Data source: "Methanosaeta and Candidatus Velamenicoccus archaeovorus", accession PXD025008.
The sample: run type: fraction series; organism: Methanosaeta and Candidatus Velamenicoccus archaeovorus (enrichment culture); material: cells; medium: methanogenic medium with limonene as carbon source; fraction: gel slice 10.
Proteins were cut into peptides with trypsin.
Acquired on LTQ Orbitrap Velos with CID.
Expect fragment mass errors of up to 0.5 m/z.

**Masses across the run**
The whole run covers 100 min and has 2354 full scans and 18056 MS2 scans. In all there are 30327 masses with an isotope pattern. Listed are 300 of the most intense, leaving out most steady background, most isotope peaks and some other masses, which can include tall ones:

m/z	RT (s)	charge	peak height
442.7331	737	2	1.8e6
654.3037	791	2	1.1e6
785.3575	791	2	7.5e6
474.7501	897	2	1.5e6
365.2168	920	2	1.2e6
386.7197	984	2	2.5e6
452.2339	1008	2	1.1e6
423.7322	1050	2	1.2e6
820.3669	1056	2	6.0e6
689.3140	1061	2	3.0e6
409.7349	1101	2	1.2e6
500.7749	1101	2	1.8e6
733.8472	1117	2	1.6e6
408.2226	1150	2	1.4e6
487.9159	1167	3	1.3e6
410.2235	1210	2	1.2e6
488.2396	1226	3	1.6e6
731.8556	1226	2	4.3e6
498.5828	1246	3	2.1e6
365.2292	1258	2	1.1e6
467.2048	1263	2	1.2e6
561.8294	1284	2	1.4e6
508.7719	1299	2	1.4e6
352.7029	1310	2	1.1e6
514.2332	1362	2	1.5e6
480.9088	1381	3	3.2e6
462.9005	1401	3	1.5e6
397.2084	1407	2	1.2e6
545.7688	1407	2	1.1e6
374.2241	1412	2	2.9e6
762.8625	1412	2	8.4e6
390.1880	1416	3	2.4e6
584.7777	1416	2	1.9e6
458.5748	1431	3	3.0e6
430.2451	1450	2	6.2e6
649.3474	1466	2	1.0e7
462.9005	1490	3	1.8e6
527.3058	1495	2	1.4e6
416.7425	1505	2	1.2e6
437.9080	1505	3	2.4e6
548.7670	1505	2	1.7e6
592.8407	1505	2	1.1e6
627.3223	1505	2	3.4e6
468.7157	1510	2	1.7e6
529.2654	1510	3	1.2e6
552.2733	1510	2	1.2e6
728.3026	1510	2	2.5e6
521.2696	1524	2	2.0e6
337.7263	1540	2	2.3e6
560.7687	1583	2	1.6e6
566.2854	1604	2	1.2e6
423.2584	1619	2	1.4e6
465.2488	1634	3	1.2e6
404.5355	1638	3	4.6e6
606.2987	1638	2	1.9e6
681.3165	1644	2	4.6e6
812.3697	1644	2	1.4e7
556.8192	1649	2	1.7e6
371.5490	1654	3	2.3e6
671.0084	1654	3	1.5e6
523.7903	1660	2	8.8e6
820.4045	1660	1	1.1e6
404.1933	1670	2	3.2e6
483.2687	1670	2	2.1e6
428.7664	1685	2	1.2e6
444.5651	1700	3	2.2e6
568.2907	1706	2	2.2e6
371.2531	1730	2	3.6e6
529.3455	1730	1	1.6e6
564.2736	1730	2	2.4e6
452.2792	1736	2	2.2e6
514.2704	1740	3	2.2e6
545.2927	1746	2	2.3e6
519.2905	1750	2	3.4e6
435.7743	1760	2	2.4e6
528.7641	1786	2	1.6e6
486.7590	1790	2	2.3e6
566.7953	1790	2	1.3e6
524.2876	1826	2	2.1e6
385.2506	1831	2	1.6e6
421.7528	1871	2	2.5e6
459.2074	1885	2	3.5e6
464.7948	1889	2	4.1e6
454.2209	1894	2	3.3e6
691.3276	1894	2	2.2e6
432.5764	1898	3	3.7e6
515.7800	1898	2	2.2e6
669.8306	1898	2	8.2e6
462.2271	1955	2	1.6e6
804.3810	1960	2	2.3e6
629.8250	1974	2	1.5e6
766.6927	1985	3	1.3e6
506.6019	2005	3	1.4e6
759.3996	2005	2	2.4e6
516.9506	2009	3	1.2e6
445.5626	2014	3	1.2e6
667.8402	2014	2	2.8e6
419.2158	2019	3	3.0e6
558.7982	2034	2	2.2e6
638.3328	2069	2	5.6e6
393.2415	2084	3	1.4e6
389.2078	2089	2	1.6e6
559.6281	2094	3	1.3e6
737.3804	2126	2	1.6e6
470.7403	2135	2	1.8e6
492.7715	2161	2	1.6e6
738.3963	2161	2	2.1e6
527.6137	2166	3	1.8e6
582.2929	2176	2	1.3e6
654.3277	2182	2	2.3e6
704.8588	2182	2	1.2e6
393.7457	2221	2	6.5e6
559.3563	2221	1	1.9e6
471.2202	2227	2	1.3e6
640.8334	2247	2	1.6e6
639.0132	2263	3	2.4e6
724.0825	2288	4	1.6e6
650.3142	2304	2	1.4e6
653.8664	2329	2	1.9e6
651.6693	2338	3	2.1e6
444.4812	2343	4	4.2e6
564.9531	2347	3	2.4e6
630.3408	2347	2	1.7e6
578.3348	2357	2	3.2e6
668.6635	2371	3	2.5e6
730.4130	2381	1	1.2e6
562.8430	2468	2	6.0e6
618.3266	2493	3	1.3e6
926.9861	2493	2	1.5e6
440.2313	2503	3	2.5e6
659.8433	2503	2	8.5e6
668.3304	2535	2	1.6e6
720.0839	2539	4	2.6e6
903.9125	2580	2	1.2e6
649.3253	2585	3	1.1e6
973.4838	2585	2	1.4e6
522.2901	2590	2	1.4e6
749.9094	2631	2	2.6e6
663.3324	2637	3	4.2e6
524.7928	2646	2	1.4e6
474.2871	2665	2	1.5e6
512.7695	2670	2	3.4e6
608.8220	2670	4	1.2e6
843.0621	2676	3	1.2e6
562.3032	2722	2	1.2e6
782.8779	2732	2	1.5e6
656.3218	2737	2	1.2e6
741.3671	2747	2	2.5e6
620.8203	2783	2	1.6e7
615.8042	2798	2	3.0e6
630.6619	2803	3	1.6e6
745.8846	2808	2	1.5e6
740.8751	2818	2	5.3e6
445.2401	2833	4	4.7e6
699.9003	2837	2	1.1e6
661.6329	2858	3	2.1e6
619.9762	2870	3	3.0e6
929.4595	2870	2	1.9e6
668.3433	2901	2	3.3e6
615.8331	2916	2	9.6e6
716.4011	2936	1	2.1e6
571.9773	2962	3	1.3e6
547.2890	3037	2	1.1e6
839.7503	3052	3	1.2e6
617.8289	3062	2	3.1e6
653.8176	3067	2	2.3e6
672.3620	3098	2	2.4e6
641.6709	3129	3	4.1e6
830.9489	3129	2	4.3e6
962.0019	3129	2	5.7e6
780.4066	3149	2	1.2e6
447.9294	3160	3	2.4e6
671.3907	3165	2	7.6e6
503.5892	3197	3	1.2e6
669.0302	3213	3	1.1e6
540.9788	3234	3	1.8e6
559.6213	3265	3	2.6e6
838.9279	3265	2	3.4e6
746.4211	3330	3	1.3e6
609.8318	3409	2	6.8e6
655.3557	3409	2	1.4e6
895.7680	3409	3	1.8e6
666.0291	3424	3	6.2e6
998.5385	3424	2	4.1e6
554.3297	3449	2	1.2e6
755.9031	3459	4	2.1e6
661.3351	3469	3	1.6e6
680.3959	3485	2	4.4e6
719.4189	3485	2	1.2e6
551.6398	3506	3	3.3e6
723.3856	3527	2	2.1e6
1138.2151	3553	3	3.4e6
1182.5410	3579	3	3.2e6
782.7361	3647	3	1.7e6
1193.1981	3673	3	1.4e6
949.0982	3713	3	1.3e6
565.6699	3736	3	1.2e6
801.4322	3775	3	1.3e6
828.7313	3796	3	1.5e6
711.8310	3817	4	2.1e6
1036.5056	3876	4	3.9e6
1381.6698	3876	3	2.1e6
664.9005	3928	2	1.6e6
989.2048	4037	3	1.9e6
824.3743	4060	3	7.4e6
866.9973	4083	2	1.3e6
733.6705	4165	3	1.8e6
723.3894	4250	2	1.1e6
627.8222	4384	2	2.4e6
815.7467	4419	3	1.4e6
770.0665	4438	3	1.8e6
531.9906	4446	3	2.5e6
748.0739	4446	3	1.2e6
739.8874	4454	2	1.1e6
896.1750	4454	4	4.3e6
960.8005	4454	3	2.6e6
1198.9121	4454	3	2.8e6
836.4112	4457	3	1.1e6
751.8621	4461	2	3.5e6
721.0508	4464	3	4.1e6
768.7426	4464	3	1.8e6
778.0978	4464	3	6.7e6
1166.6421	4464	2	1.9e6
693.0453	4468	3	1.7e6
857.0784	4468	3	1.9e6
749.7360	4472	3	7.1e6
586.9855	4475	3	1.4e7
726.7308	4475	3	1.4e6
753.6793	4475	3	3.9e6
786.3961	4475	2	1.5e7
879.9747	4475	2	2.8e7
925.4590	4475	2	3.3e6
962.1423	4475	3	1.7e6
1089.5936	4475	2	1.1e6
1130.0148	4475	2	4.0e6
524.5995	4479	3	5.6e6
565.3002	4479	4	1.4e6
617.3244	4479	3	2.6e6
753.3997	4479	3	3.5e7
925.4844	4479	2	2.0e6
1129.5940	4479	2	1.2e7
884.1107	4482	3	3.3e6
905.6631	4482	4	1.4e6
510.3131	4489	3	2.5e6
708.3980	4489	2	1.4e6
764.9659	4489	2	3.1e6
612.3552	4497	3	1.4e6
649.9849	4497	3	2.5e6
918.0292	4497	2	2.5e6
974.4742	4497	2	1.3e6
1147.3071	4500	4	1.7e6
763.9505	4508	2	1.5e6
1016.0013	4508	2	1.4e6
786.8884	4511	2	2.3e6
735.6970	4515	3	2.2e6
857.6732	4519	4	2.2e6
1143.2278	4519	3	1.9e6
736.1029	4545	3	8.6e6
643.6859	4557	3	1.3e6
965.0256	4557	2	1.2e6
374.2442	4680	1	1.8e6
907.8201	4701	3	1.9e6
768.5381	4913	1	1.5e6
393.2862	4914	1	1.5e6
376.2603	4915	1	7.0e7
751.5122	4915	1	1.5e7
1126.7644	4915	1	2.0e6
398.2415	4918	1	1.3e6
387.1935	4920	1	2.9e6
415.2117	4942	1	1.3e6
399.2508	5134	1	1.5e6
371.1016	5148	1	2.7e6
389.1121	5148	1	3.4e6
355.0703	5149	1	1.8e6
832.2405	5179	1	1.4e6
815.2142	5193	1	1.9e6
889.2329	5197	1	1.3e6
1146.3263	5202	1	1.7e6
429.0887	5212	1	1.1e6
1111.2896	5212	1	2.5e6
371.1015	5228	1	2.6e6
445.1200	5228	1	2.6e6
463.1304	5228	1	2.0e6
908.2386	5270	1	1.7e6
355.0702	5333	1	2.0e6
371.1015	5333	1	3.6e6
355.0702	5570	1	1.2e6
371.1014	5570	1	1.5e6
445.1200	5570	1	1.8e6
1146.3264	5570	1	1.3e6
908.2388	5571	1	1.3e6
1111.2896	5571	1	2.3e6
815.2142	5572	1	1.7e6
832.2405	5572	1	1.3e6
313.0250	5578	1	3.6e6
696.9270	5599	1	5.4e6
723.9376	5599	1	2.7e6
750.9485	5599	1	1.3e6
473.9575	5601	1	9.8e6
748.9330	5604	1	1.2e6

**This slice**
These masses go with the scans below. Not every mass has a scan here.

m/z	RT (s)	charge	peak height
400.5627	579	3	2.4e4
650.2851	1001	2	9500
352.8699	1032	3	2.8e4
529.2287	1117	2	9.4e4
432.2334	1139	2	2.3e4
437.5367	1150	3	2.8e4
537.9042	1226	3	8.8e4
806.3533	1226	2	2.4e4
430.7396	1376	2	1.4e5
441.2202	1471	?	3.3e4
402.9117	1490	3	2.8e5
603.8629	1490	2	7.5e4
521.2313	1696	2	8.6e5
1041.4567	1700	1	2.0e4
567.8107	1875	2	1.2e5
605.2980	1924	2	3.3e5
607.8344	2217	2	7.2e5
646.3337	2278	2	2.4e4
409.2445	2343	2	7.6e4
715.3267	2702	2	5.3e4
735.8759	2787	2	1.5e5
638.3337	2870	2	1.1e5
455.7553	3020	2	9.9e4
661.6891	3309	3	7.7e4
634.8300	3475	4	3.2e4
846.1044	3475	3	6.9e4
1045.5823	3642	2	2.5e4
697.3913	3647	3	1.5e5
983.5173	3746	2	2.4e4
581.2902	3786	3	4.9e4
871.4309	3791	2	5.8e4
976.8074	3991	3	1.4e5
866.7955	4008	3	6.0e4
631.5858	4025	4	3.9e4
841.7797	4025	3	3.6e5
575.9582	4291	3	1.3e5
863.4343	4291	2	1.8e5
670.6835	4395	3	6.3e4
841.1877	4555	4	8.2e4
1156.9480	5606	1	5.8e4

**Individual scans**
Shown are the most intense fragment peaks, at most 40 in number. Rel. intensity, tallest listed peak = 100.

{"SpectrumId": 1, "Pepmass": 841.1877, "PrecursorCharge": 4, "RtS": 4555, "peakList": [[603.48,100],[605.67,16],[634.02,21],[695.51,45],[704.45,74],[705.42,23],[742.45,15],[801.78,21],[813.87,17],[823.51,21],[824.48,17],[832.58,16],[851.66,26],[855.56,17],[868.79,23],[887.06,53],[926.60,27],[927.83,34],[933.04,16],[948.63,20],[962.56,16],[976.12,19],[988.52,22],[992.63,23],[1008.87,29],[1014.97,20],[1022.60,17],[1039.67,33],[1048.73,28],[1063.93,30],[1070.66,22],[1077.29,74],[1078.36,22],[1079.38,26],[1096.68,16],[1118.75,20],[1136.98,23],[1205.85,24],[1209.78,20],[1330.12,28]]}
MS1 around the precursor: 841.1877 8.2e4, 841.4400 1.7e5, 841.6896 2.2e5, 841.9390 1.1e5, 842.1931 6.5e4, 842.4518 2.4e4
Candidate: TDLNLNAIALGLGLENIEYEPEQFPGLVYR (90%)
Assignments:
y6	704.45
y7	851.66
y10	1205.85
y10++	603.48
y15++	927.83
y17++	1048.73
y18++	1077.29
b7	742.45
b8	855.56
b9	926.60
b10	1039.67
b11	1096.68
b12	1209.78
b17++	868.79
b18++	933.04
b19++	1014.97
b20++	1079.38
y8-NH3	962.56
b10-NH3	1022.60
b21-H2O++	1118.75
y6 iso1	705.42

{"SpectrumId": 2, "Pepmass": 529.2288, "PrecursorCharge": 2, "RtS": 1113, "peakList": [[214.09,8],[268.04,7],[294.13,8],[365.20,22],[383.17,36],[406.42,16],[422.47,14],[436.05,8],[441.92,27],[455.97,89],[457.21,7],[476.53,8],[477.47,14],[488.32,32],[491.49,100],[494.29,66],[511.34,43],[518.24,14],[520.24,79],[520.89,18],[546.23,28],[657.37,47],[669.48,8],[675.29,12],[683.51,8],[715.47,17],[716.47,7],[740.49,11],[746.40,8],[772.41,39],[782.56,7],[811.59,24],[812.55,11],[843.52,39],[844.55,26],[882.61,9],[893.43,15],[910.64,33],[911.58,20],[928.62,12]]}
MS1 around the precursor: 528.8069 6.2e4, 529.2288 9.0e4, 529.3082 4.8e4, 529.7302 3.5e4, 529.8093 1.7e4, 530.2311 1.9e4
Candidate: EGVDYEAM(ox)K (99%)
Assignments:
y2	294.13
y3	365.20
y4	494.29
y5	657.37
y6	772.41
y8	928.62
b5-H2O	546.23
b6-H2O	675.29
b7-H2O	746.40
b8-H2O	893.43
parent-H2O++	520.24

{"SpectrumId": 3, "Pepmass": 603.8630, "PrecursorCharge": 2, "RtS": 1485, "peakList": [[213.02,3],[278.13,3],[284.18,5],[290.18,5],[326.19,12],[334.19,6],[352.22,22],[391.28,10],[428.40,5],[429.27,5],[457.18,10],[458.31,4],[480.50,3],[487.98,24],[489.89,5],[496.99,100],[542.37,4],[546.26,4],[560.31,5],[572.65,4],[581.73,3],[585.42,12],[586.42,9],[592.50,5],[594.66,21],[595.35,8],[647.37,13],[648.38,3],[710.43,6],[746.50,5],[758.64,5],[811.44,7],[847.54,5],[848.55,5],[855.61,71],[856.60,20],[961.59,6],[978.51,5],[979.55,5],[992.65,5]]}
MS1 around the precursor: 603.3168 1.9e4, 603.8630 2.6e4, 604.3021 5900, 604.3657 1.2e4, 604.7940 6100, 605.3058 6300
Candidate: TIHPSNVVIVK (99%)
Assignments:
y7	758.64
y8	855.61
y8++	428.40
y9	992.65
y9++	496.99
b3	352.22
b9	961.59
y9-H2O++	487.98
b3-H2O	334.19
parent-H2O++	594.66
y8 iso1	856.60

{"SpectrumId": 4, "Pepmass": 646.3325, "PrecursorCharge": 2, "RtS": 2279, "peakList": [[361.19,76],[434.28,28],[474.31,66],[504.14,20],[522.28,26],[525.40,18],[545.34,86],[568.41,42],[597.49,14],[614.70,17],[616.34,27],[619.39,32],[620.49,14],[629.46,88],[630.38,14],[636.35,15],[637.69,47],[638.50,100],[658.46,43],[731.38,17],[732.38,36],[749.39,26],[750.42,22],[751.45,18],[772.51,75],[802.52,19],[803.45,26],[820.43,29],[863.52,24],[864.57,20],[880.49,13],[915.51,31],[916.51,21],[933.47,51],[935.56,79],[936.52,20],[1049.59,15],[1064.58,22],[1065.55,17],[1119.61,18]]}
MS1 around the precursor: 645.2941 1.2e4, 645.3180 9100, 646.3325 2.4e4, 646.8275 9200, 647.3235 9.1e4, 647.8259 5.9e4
Candidate: SGVGQIEVM(ox)DLK (90%)
Assignments:
y4	522.28
y7	863.52
parent-H2O++	637.69

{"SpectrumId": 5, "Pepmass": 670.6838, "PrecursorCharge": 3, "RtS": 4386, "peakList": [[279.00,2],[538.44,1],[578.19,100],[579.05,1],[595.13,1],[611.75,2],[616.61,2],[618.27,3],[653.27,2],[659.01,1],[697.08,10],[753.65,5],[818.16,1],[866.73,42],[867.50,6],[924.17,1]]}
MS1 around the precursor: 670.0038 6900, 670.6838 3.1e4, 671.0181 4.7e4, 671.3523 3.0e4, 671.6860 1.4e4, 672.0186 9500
Candidate: YDPEIGIFGMDVSVALKR (90%)
Assignments:
y13++	697.08
y16++	866.73
y16+++	578.19
y17+++	616.61
b2	279.00
b5	618.27

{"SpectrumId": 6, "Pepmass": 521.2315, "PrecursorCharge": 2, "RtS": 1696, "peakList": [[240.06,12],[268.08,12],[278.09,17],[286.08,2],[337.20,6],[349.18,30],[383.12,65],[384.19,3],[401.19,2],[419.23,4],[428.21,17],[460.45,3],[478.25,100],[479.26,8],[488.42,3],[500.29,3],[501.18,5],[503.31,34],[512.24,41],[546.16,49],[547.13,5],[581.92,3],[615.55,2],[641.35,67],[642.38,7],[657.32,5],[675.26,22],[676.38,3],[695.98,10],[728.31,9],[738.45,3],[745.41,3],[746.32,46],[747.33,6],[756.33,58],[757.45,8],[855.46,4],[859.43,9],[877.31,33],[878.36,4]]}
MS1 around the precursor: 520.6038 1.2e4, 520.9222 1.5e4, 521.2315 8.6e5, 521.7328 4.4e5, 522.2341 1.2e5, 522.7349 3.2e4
Against scan 2, the neutral mass is about 15.99 Da lighter. Shifted by that mass: that scan's y2 to 278.09, y3 to 349.18, y4 to 478.25, y5 to 641.35, y6 to 756.33.
Candidate: EGVDYEAMK (99%)
Assignments:
y2	278.09
y3	349.18
y4	478.25
y4++	240.06
y5	641.35
y6	756.33
y7	855.46
y7++	428.21
b3	286.08
b4	401.19
y6-H2O	738.45
y7-H2O++	419.23
b3-H2O	268.08
b4-H2O	383.12
b5-H2O	546.16
b6-H2O	675.26
b7-H2O	746.32
b8-H2O	877.31
parent-H2O++	512.24
y4 iso1	479.26
b5-H2O iso1	547.13
y5 iso1	642.38
b6-H2O iso1	676.38
y6 iso1	757.45

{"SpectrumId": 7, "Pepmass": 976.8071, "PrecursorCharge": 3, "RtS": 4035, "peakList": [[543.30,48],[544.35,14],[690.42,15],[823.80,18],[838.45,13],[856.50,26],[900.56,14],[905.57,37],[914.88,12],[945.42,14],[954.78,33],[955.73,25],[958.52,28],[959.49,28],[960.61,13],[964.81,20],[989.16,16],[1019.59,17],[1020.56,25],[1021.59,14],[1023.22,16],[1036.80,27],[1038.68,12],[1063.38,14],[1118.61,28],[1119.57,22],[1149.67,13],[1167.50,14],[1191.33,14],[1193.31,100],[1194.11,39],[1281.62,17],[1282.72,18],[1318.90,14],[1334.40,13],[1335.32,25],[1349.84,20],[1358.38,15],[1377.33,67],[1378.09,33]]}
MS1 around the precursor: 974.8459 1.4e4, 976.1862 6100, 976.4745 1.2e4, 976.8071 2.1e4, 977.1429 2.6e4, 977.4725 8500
Candidate: not identified

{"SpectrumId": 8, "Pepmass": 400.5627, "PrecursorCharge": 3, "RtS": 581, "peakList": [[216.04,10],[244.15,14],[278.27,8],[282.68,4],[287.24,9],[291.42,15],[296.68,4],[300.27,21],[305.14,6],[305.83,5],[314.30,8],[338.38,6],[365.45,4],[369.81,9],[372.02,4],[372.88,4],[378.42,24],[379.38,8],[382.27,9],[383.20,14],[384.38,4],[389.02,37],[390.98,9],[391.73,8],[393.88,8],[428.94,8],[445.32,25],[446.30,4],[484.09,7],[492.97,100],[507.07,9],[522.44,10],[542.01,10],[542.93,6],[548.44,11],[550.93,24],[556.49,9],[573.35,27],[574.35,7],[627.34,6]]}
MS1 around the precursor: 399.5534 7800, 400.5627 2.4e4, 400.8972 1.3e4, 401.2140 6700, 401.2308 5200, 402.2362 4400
Candidate: SQKPSVQAQVK (98%)
Assignments:
y4	445.32
y5	573.35
y5++	287.24
y8++	428.94
y9++	492.97
b2	216.04
b6	627.34
b6++	314.30
b7++	378.42
y4 iso1	446.30
y5 iso1	574.35

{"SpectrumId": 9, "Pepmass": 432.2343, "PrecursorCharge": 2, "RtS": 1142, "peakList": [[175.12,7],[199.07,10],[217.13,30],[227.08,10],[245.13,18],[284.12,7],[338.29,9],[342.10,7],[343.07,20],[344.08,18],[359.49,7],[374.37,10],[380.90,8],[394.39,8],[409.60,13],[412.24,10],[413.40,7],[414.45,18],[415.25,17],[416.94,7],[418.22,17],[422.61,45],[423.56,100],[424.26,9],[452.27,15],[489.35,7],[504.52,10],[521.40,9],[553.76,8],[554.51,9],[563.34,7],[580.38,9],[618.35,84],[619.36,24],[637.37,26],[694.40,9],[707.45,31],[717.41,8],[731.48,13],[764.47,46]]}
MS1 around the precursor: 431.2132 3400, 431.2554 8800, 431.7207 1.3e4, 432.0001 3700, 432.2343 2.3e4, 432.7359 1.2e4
Candidate: VGGEFVQK (80%)
Assignments:
y3	374.37
y4	521.40
y6	707.45
y7	764.47
b4	343.07
b7	717.41
parent-H2O++	423.56

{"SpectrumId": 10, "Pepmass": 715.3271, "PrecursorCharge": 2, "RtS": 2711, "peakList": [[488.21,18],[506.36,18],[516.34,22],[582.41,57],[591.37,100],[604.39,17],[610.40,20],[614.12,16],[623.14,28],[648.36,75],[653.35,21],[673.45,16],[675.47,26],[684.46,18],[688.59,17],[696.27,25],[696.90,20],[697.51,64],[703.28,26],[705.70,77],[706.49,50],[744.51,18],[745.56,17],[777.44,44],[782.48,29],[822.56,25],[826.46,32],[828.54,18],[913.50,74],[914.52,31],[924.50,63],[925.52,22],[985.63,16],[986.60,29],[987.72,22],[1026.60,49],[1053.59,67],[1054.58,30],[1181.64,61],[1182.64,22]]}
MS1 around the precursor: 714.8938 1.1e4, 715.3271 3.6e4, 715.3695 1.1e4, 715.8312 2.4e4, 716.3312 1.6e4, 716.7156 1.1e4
Candidate: TFQEFEGSLDEK (99%)
Assignments:
y5	591.37
y6	648.36
y7	777.44
y8	924.50
y9	1053.59
y10	1181.64
b4	506.36
b5	653.35
b6	782.48
b4-H2O	488.21
y8 iso1	925.52
y9 iso1	1054.58
y10 iso1	1182.64

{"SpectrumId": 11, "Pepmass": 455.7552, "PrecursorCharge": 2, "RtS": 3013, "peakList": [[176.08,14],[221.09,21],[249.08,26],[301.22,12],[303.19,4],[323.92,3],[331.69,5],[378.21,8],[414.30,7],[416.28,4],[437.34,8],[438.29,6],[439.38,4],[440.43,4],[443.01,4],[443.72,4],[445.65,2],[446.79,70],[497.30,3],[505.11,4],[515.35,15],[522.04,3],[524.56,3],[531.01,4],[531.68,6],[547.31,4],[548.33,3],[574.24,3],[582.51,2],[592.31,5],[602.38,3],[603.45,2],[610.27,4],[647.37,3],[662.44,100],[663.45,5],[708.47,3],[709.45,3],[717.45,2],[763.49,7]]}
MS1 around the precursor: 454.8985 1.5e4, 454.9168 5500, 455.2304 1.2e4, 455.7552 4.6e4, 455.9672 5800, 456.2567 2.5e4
Candidate: FTFTLPGK (99%)
Assignments:
y3	301.22
y4	414.30
y5	515.35
y6	662.44
y6++	331.69
y7	763.49
b2	249.08
b5	610.27
b3-H2O	378.21
b5-H2O	592.31
a2	221.09
parent-H2O++	446.79
y6 iso1	663.45

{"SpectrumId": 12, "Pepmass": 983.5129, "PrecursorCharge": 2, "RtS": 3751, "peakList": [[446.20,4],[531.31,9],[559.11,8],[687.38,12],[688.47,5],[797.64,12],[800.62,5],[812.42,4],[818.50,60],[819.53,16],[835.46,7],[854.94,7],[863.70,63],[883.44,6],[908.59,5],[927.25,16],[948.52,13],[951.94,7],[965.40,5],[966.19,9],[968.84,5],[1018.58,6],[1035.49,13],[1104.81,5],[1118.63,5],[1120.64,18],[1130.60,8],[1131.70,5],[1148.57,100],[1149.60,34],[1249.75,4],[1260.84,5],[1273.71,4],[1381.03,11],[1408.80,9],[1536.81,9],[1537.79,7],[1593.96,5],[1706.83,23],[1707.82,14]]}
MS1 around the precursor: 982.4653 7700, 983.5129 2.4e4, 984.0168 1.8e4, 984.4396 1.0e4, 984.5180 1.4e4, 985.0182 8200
Candidate: (pyro)-QEPPRDEISIPYQGIKI (99%)
Assignments:
y7	818.50
y9	1018.58
y11	1260.84
y15++	863.70
b7	835.46
b8	948.52
b9	1035.49
b10	1148.57
b12	1408.80
b13	1536.81
b14	1593.96
b14++	797.64
b15	1706.83
y7-H2O	800.62
b10-H2O	1130.60
a10	1120.64
y7 iso1	819.53
b10 iso1	1149.60
b13 iso1	1537.79
b15 iso1	1707.82

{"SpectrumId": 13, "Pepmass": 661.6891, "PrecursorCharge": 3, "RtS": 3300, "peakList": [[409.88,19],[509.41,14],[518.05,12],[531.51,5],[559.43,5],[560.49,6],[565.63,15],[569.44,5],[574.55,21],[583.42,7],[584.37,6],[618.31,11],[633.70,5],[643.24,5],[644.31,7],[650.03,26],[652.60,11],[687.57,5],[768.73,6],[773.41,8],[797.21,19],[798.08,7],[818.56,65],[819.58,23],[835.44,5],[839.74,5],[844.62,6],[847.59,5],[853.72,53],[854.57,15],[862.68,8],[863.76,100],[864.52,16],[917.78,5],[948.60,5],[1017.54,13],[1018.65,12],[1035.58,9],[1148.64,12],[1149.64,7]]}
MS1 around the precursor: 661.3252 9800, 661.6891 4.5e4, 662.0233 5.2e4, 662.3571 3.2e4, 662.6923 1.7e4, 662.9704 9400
Candidate: QEPPRDEISIPYQGIKI (90%)
Assignments:
y7	818.56
y7++	409.88
y15++	863.76
b10++	583.42
b15++	862.68
b16+++	618.31
b7-NH3	835.44
b9-H2O++	518.05
b10-H2O++	574.55
b15-H2O++	853.72
y7 iso1	819.58

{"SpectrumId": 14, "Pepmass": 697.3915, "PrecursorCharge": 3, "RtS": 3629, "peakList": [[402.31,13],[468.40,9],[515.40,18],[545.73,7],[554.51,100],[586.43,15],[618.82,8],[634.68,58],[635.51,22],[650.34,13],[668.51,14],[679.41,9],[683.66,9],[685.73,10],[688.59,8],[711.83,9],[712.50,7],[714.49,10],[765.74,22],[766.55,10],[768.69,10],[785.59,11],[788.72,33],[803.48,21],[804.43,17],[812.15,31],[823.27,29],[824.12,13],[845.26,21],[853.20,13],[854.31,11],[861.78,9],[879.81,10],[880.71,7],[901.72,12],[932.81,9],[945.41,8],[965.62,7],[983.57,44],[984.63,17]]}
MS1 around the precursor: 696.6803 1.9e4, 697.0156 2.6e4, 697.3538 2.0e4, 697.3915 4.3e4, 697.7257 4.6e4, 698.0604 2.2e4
Candidate: LLAAVSLGEEPPQAQAILNR (99%)
Assignments:
y3	402.31
y4	515.40
y5	586.43
y6	714.49
y7	785.59
y10++	554.51
y11++	618.82
y12++	683.66
y13++	711.83
y14++	768.69
y15++	812.15
y16++	861.78
y18++	932.81
b5	468.40
b7	668.51
b10	983.57
b16++	788.72
b17++	845.26
b18++	901.72
b10-H2O	965.62
b10 iso1	984.63

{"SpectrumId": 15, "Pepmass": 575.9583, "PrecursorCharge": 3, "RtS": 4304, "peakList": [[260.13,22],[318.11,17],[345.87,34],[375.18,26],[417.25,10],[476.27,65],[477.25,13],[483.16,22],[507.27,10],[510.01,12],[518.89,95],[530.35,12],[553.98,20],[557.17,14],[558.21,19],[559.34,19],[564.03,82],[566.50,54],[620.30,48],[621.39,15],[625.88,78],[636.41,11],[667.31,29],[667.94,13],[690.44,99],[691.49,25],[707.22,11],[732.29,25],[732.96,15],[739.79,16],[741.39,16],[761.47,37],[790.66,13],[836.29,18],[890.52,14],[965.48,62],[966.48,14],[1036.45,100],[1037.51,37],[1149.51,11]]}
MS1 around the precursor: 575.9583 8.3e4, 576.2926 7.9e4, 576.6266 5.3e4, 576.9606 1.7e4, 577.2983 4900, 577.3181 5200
Candidate: IMDFLSEEAITTDLK (99%)
Assignments:
y2	260.13
y3	375.18
y4	476.27
y6	690.44
y6++	345.87
y7	761.47
y8	890.52
y10++	553.98
y13++	741.39
b4	507.27
b5	620.30
b6	707.22
b7	836.29
b8	965.48
b8++	483.16
b9	1036.45
b9++	518.89
b10	1149.51
b11++	625.88
b14++	790.66
y5-H2O	559.34
b10-H2O++	566.50
b12-H2O++	667.31
b9-H2O++ or y9++	510.01
y4 iso1	477.25
b5 iso1	621.39
y6 iso1	691.49
b8 iso1	966.48
b9 iso1	1037.51

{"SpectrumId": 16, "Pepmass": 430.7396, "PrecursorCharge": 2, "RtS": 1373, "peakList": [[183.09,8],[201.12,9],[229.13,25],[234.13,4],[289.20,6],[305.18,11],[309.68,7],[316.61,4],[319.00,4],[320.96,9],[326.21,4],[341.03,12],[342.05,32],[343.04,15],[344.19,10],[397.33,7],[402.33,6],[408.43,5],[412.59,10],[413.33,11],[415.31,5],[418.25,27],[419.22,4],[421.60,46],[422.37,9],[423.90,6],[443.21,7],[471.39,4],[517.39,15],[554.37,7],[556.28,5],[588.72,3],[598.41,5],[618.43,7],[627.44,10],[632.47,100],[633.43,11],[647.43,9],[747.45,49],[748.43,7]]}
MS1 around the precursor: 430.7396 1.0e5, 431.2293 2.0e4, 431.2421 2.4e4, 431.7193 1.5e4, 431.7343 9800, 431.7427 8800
Candidate: IDDVIASK (99%)
Assignments:
y2	234.13
y3	305.18
y4	418.25
y5	517.39
y6	632.47
y7	747.45
b2	229.13
b3	344.19
b4	443.21
b5	556.28
b6	627.44
b3-H2O	326.21
a2	201.12
a4	415.31
parent-H2O++	421.60
y4 iso1	419.22
y6 iso1	633.43
y7 iso1	748.43

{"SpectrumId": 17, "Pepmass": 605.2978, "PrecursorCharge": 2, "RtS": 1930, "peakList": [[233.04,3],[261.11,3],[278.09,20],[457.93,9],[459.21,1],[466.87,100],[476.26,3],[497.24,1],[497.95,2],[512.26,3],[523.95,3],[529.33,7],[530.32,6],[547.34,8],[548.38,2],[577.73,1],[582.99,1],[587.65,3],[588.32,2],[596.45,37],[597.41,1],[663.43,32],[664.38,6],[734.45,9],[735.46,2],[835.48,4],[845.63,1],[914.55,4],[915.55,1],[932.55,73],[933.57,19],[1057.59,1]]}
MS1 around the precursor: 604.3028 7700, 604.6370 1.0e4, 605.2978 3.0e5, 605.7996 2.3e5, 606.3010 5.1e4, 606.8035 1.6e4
Candidate: YNPTAPYEVR (99%)
Assignments:
y5	663.43
y6	734.45
y7	835.48
y8	932.55
y8++	466.87
y9++	523.95
b2	278.09
b4	476.26
b5	547.34
y8-H2O	914.55
y8-H2O++	457.93
b2-NH3	261.11
b4-NH3	459.21
b5-H2O	529.33
parent-H2O++	596.45
y5 iso1	664.38
y6 iso1	735.46
y8 iso1	933.57

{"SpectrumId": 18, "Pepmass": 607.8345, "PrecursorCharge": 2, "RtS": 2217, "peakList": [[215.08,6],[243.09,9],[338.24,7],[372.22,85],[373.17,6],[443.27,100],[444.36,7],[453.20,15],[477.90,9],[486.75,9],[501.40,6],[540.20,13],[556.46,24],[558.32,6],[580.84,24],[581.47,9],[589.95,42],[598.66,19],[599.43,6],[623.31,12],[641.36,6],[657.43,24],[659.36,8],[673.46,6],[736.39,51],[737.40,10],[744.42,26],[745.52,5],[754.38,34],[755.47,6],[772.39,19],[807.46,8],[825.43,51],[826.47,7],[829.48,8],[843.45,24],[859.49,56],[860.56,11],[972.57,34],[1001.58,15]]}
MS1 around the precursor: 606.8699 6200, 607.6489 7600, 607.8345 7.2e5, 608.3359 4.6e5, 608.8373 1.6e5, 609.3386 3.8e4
Candidate: ELIDSTIAPQK (99%)
Assignments:
y3	372.22
y4	443.27
y5	556.46
y6	657.43
y7	744.42
y8	859.49
y9	972.57
y9++	486.75
b2	243.09
b5	558.32
b6	659.36
b7	772.39
b8	843.45
y9-H2O++	477.90
b3-H2O	338.24
b4-H2O	453.20
b5-H2O	540.20
b6-H2O	641.36
b7-H2O	754.38
b8-H2O	825.43
a2	215.08
parent-H2O++	598.66
y3 iso1	373.17
y4 iso1	444.36
y7 iso1	745.52
b7-H2O iso1	755.47
y8 iso1	860.56

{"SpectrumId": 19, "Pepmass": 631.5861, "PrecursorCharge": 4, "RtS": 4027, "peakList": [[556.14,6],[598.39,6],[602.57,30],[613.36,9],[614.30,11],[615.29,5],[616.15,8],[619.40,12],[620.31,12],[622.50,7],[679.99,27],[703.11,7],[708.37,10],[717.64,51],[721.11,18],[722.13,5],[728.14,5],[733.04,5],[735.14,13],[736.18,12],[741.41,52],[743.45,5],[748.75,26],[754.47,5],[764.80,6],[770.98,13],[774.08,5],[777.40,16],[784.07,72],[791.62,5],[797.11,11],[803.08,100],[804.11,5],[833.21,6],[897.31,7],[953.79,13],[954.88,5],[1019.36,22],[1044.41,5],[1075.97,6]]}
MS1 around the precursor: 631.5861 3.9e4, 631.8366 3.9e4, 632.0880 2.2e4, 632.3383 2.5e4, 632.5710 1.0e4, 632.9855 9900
Candidate: VYGDTFGQVDVFNKPIQQIAKGV (99%)
Assignments:
y7	743.45
y9	953.79
b18++	1019.36
b21+++	784.07
b22+++	803.08

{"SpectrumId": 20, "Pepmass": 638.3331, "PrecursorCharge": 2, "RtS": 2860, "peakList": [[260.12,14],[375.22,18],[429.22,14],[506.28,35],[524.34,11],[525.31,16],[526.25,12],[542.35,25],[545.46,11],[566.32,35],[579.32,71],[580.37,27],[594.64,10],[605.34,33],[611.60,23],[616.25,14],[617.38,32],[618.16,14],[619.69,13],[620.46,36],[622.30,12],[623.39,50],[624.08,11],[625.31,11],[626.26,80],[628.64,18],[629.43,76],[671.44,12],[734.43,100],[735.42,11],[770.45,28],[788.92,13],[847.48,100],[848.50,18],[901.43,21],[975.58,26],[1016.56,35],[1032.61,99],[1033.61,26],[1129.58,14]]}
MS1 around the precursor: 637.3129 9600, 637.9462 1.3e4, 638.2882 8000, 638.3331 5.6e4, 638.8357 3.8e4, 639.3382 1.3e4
Candidate: SGVGQIEVMDLK (99%)
Assignments:
y2	260.12
y3	375.22
y4	506.28
y5	605.34
y6	734.43
y7	847.48
y8	975.58
y9	1032.61
y10++	566.32
b5	429.22
b6	542.35
b7	671.44
b8	770.45
b9	901.43
b10	1016.56
b11	1129.58
b6-H2O	524.34
b6-NH3	525.31
parent-H2O++	629.43
y6 iso1	735.42
y7 iso1	848.50
y9 iso1	1033.61

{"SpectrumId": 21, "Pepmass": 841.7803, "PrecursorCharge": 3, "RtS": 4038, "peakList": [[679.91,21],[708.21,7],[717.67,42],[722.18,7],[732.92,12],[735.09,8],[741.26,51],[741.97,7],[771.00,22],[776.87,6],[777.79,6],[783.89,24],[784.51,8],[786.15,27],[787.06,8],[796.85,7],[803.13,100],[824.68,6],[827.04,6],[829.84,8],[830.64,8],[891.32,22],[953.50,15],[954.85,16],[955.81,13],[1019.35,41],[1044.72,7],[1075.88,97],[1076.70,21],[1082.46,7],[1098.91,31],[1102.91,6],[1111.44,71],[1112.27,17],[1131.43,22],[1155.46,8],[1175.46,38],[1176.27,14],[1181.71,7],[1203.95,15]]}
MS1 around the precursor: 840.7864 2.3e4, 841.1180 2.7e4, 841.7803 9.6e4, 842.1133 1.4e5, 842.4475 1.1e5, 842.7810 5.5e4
Same neutral mass as scan 19, in a different charge state and at about the same time. Shared peaks include scan 19's b18++, b21+++ and y9.
Candidate: VYGDTFGQVDVFNKPIQQIAKGV (99%)
Assignments:
y9	953.50
y21++	1131.43
b10	1082.46
b11	1181.71
b14++	786.15
b16++	891.32
b17++	954.85
b18++	1019.35
b19++	1075.88
b20++	1111.44
b21++	1175.46
b21+++	783.89
b14-H2O++	776.87
b22++ or y22-H2O++	1203.95

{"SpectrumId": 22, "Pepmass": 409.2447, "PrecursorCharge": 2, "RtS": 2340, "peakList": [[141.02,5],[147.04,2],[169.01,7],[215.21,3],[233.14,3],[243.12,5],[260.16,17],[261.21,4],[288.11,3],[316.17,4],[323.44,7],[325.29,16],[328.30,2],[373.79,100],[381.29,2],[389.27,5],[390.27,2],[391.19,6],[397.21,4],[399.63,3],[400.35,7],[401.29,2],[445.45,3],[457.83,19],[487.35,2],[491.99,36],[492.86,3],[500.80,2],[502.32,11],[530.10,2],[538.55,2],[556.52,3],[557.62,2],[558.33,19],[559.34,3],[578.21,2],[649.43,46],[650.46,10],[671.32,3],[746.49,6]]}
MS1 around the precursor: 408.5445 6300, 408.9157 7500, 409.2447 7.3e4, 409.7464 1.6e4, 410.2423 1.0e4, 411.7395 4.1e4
Candidate: APFIEIK (95%)
Assignments:
y1	147.04
y2	260.16
y3	389.27
y4	502.32
y5	649.43
y5++	325.29
y6	746.49
y6++	373.79
b2	169.01
b3	316.17
b5	558.33
b6	671.32
a2	141.02
a3	288.11
parent-H2O++	400.35
b5 iso1	559.34
y5 iso1	650.46

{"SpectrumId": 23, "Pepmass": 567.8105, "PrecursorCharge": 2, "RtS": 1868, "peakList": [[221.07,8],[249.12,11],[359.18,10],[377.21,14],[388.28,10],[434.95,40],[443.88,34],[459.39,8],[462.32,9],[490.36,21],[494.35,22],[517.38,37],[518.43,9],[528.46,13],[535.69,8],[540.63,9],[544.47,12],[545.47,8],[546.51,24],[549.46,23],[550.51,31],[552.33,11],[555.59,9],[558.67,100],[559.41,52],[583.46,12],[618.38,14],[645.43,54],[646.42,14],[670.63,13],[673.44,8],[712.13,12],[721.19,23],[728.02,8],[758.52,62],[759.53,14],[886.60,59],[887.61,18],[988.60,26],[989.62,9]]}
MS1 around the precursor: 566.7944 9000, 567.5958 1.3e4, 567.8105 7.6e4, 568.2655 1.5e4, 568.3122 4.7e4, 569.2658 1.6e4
Candidate: FTQLQEQLK (99%)
Assignments:
y3	388.28
y4	517.38
y5	645.43
y6	758.52
y7	886.60
y7++	443.88
y8++	494.35
b2	249.12
b3	377.21
b4	490.36
b5	618.38
b8	988.60
y7-H2O++	434.95
b3-H2O	359.18
a2	221.07
a4	462.32
parent-H2O++	558.67
y4 iso1	518.43
y5 iso1	646.42
y6 iso1	759.53
y7 iso1	887.61
b8 iso1	989.62

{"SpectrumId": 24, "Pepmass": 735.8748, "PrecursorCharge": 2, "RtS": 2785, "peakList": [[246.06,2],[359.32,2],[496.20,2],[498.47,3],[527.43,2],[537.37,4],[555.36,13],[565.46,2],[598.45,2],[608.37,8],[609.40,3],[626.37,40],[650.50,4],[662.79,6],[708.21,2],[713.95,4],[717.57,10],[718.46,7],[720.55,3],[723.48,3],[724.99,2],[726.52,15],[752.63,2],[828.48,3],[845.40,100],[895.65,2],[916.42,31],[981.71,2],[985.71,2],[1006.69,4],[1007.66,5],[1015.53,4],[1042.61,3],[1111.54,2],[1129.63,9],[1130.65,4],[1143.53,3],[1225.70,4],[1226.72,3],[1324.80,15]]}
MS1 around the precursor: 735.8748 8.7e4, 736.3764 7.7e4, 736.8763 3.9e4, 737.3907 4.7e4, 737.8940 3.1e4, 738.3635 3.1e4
Candidate: TLLQVAPGDDTNVQ (99%)
Assignments:
y2	246.06
y8	845.40
y9	916.42
y10	1015.53
y11	1143.53
b5	555.36
b6	626.37
b7	723.48
b9	895.65
b11	1111.54
b12	1225.70
b13	1324.80
y8-NH3	828.48
b5-H2O	537.37
b6-H2O	608.37
a5	527.43
a6	598.45
parent-H2O++	726.52
b12 iso1	1226.72

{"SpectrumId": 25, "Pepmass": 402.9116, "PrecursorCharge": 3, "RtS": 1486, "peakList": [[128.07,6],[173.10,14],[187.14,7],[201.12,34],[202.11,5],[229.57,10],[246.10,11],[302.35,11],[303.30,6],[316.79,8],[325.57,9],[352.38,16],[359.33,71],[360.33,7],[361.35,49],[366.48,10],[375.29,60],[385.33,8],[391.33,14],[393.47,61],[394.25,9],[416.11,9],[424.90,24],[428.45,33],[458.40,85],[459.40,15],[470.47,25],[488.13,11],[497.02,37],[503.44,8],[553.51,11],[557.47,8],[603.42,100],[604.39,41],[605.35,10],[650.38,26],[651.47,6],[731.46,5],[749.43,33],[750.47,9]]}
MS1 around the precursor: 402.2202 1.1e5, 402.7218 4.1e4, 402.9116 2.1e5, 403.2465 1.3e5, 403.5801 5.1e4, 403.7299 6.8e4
The same neutral mass as scan 3, at another charge and at about the same time. Recurring here: that scan's b3, y8++ and y9++.
Candidate: TIHPSNVVIVK (99%)
Assignments:
y2	246.10
y3	359.33
y4	458.40
y5	557.47
y8++	428.45
y9++	497.02
y10++	553.51
b3	352.38
b6	650.38
b7	749.43
b7++	375.29
b8++	424.90
b6-H2O++	316.79
b7-H2O	731.46
b7-H2O++	366.48
a2	187.14
b6++ or y9-H2O+++	325.57
y3 iso1	360.33
y4 iso1	459.40
b6 iso1	651.47
b7 iso1	750.47

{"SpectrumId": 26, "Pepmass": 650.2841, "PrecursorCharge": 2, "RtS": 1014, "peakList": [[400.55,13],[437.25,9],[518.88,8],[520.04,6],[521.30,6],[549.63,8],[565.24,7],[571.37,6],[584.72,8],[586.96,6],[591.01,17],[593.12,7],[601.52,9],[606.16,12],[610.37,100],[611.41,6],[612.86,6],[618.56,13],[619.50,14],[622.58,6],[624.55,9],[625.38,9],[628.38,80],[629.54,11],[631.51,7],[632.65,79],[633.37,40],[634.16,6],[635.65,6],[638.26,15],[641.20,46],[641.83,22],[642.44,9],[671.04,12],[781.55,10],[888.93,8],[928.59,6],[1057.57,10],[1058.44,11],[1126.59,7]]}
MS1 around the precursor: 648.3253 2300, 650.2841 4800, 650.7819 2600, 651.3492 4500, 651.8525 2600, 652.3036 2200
Candidate: NQEM(ox)SEQYVR (99%)
Assignments:
y3	437.25
y4	565.24
y6	781.55
y7	928.59
y8	1057.57
b5	606.16
parent-H2O++	641.20

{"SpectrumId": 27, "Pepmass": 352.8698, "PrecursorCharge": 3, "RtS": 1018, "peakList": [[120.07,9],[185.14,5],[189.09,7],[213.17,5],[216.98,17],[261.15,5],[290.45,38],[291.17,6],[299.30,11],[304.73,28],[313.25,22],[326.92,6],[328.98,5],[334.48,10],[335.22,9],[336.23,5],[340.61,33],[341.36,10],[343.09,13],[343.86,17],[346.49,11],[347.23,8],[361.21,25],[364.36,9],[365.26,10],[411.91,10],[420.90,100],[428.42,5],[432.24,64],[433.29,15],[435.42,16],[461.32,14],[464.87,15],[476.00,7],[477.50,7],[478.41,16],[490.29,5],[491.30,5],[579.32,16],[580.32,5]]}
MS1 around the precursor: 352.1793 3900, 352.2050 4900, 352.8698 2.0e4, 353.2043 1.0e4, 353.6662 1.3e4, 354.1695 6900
Candidate: KVHIFAGER (99%)
Assignments:
y3	361.21
y4	432.24
y4++	216.98
y5	579.32
y5++	290.45
y8++	464.87
b3	365.26
b4	478.41
b5++	313.25
b4-NH3	461.32
imm F	120.07
y4 iso1	433.29
y5 iso1	580.32

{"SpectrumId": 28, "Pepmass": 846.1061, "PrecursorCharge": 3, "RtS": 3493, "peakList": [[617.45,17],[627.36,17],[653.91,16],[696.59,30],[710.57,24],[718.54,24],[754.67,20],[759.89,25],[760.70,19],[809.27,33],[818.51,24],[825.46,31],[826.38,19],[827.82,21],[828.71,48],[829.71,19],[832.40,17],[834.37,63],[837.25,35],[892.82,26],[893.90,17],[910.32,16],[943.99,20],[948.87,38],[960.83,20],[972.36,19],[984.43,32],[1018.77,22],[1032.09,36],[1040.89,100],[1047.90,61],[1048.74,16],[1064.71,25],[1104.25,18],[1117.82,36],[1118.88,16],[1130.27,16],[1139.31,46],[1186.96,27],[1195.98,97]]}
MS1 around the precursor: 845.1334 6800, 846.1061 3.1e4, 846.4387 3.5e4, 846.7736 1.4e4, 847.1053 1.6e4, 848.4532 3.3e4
Candidate: GDANVLALTDAGHAIVDGQTSQAAIK (90%)
Assignments:
y6	617.45
y7	718.54
y10	1018.77
y11	1117.82
y19++	948.87
y20++	984.43
y21++	1040.89
b8	754.67
b14++	653.91
b15++	710.57
b19++	910.32
b20++	960.83
b24++	1139.31
b25++	1195.98
b18-H2O++	837.25
b24-H2O++	1130.27
b25-H2O++	1186.96
y11 iso1	1118.88

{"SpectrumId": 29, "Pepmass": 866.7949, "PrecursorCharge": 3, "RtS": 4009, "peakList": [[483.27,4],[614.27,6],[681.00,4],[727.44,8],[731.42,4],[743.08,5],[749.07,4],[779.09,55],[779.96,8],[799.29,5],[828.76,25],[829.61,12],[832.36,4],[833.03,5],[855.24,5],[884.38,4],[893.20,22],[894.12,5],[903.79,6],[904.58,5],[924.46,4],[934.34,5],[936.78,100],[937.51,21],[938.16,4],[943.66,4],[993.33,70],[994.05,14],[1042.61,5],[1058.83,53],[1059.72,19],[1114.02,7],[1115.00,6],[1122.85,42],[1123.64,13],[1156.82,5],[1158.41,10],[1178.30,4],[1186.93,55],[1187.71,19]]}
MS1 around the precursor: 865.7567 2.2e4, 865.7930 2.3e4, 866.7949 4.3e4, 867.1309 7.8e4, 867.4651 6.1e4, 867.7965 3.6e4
Candidate: LLGAQMISEVPVSDRVNEMAVAIR (99%)
Assignments:
y12++	681.00
y14++	779.09
y15++	828.76
y16++	893.20
y17++	936.78
y18++	993.33
y19++	1058.83
y20++	1122.85
y22++	1186.93
b5	483.27
b6	614.27
b7	727.44
b9	943.66
b10	1042.61
y21++ or y10	1158.41

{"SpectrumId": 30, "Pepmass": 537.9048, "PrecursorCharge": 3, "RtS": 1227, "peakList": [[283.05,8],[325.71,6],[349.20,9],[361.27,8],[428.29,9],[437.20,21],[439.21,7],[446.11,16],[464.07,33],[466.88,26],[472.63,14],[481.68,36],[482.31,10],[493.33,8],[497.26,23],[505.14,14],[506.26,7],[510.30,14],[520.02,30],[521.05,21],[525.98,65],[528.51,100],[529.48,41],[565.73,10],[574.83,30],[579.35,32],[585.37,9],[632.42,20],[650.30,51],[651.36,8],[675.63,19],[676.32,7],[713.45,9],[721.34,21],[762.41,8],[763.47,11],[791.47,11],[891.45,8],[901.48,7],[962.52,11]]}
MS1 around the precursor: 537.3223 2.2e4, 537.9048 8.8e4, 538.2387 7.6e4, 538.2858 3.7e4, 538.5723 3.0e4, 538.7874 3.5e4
Candidate: RSDGTASSEAWDSSR (90%)
Assignments:
y3	349.20
y4	464.07
y5	650.30
y5++	325.71
y6	721.34
y6++	361.27
b8	762.41
b9	891.45
b10	962.52
b10++	481.68
b11++	574.83
b12++	632.42
b9-H2O++	437.20
b11-H2O++	565.73
b9++ or y4-H2O	446.11
y5 iso1	651.36

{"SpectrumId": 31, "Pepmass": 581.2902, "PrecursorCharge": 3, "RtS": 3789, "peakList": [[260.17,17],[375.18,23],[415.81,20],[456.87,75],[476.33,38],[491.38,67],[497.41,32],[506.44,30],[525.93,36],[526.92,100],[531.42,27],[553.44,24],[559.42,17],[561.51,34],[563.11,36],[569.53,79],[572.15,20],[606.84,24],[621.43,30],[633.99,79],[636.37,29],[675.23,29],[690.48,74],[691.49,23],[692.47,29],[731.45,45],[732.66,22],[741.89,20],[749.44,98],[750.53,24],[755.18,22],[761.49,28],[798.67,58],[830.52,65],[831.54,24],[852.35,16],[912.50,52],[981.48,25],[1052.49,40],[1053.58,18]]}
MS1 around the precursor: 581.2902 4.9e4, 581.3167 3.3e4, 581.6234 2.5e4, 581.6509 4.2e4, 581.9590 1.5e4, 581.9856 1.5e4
Against scan 15, this peptide measures about 16.00 Da heavier. Recurring here: that scan's y2, y3, y4, y6 and y7. Shifted by that mass, divided by the ion's charge: scan 15's b5 to 636.37, b7 to 852.35, b8 to 981.48, b8++ to 491.38, b9 to 1052.49.
Candidate: IM(ox)DFLSEEAITTDLK (99%)
Assignments:
y2	260.17
y3	375.18
y4	476.33
y6	690.48
y7	761.49
b5	636.37
b7	852.35
b8	981.48
b8++	491.38
b9	1052.49
b9++	526.92
b11++	633.99
b14++	798.67
y5-H2O	559.42
y6 iso1	691.49
b9 iso1	1053.58

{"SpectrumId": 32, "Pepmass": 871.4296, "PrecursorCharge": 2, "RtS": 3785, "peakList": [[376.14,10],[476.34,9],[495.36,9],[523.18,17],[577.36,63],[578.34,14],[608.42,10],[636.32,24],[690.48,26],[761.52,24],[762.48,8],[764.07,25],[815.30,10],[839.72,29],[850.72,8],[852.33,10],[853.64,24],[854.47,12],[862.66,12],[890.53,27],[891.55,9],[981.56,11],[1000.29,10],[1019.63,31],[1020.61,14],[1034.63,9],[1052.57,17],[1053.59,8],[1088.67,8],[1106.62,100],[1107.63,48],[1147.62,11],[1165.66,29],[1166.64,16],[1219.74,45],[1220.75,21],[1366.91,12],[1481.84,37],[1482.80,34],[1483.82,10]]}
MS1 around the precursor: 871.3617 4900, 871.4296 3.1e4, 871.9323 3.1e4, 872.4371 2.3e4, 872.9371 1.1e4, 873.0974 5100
Same neutral mass as scan 31, in a different charge state and at about the same time. The peaks in common include that scan's b5, b7, b8, b9, y4, y6 and y7.
Candidate: IM(ox)DFLSEEAITTDLK (99%)
Assignments:
y4	476.34
y5	577.36
y6	690.48
y7	761.52
y8	890.53
y9	1019.63
y10	1106.62
y11	1219.74
y12	1366.91
y13	1481.84
y14++	815.30
b3	376.14
b4	523.18
b5	636.32
b7	852.33
b8	981.56
b9	1052.57
b10	1165.66
y10-H2O	1088.67
b9-H2O	1034.63
b10-H2O	1147.62
a4	495.36
a5	608.42
parent-H2O++	862.66
y5 iso1	578.34
y7 iso1	762.48
y8 iso1	891.55
y9 iso1	1020.61
b9 iso1	1053.59
y10 iso1	1107.63
b10 iso1	1166.64
y11 iso1	1220.75

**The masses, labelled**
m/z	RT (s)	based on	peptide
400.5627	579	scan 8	SQKPSVQAQVK
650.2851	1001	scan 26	NQEM(ox)SEQYVR
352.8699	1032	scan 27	KVHIFAGER
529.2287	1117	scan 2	EGVDYEAM(ox)K
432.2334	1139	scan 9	VGGEFVQK (uncertain)
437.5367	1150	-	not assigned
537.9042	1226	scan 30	RSDGTASSEAWDSSR
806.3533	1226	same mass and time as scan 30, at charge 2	RSDGTASSEAWDSSR
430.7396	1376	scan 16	IDDVIASK
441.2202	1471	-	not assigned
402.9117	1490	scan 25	TIHPSNVVIVK
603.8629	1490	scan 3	TIHPSNVVIVK
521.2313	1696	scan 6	EGVDYEAMK
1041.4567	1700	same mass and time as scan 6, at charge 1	EGVDYEAMK
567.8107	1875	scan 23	FTQLQEQLK
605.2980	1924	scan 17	YNPTAPYEVR
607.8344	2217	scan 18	ELIDSTIAPQK
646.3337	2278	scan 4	SGVGQIEVM(ox)DLK
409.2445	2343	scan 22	APFIEIK
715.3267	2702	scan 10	TFQEFEGSLDEK
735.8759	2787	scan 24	TLLQVAPGDDTNVQ
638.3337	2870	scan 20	SGVGQIEVMDLK
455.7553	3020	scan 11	FTFTLPGK
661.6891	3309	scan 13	QEPPRDEISIPYQGIKI
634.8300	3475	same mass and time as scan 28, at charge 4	GDANVLALTDAGHAIVDGQTSQAAIK
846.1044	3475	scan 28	GDANVLALTDAGHAIVDGQTSQAAIK
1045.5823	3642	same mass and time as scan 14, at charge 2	LLAAVSLGEEPPQAQAILNR
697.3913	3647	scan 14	LLAAVSLGEEPPQAQAILNR
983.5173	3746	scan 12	(pyro)-QEPPRDEISIPYQGIKI
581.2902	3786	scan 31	IM(ox)DFLSEEAITTDLK
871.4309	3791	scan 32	IM(ox)DFLSEEAITTDLK
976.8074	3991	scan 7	not assigned
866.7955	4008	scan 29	LLGAQMISEVPVSDRVNEMAVAIR
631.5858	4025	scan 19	VYGDTFGQVDVFNKPIQQIAKGV
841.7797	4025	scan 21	VYGDTFGQVDVFNKPIQQIAKGV
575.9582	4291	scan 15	IMDFLSEEAITTDLK
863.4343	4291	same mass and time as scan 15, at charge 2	IMDFLSEEAITTDLK
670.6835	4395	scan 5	YDPEIGIFGMDVSVALKR
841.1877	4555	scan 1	TDLNLNAIALGLGLENIEYEPEQFPGLVYR
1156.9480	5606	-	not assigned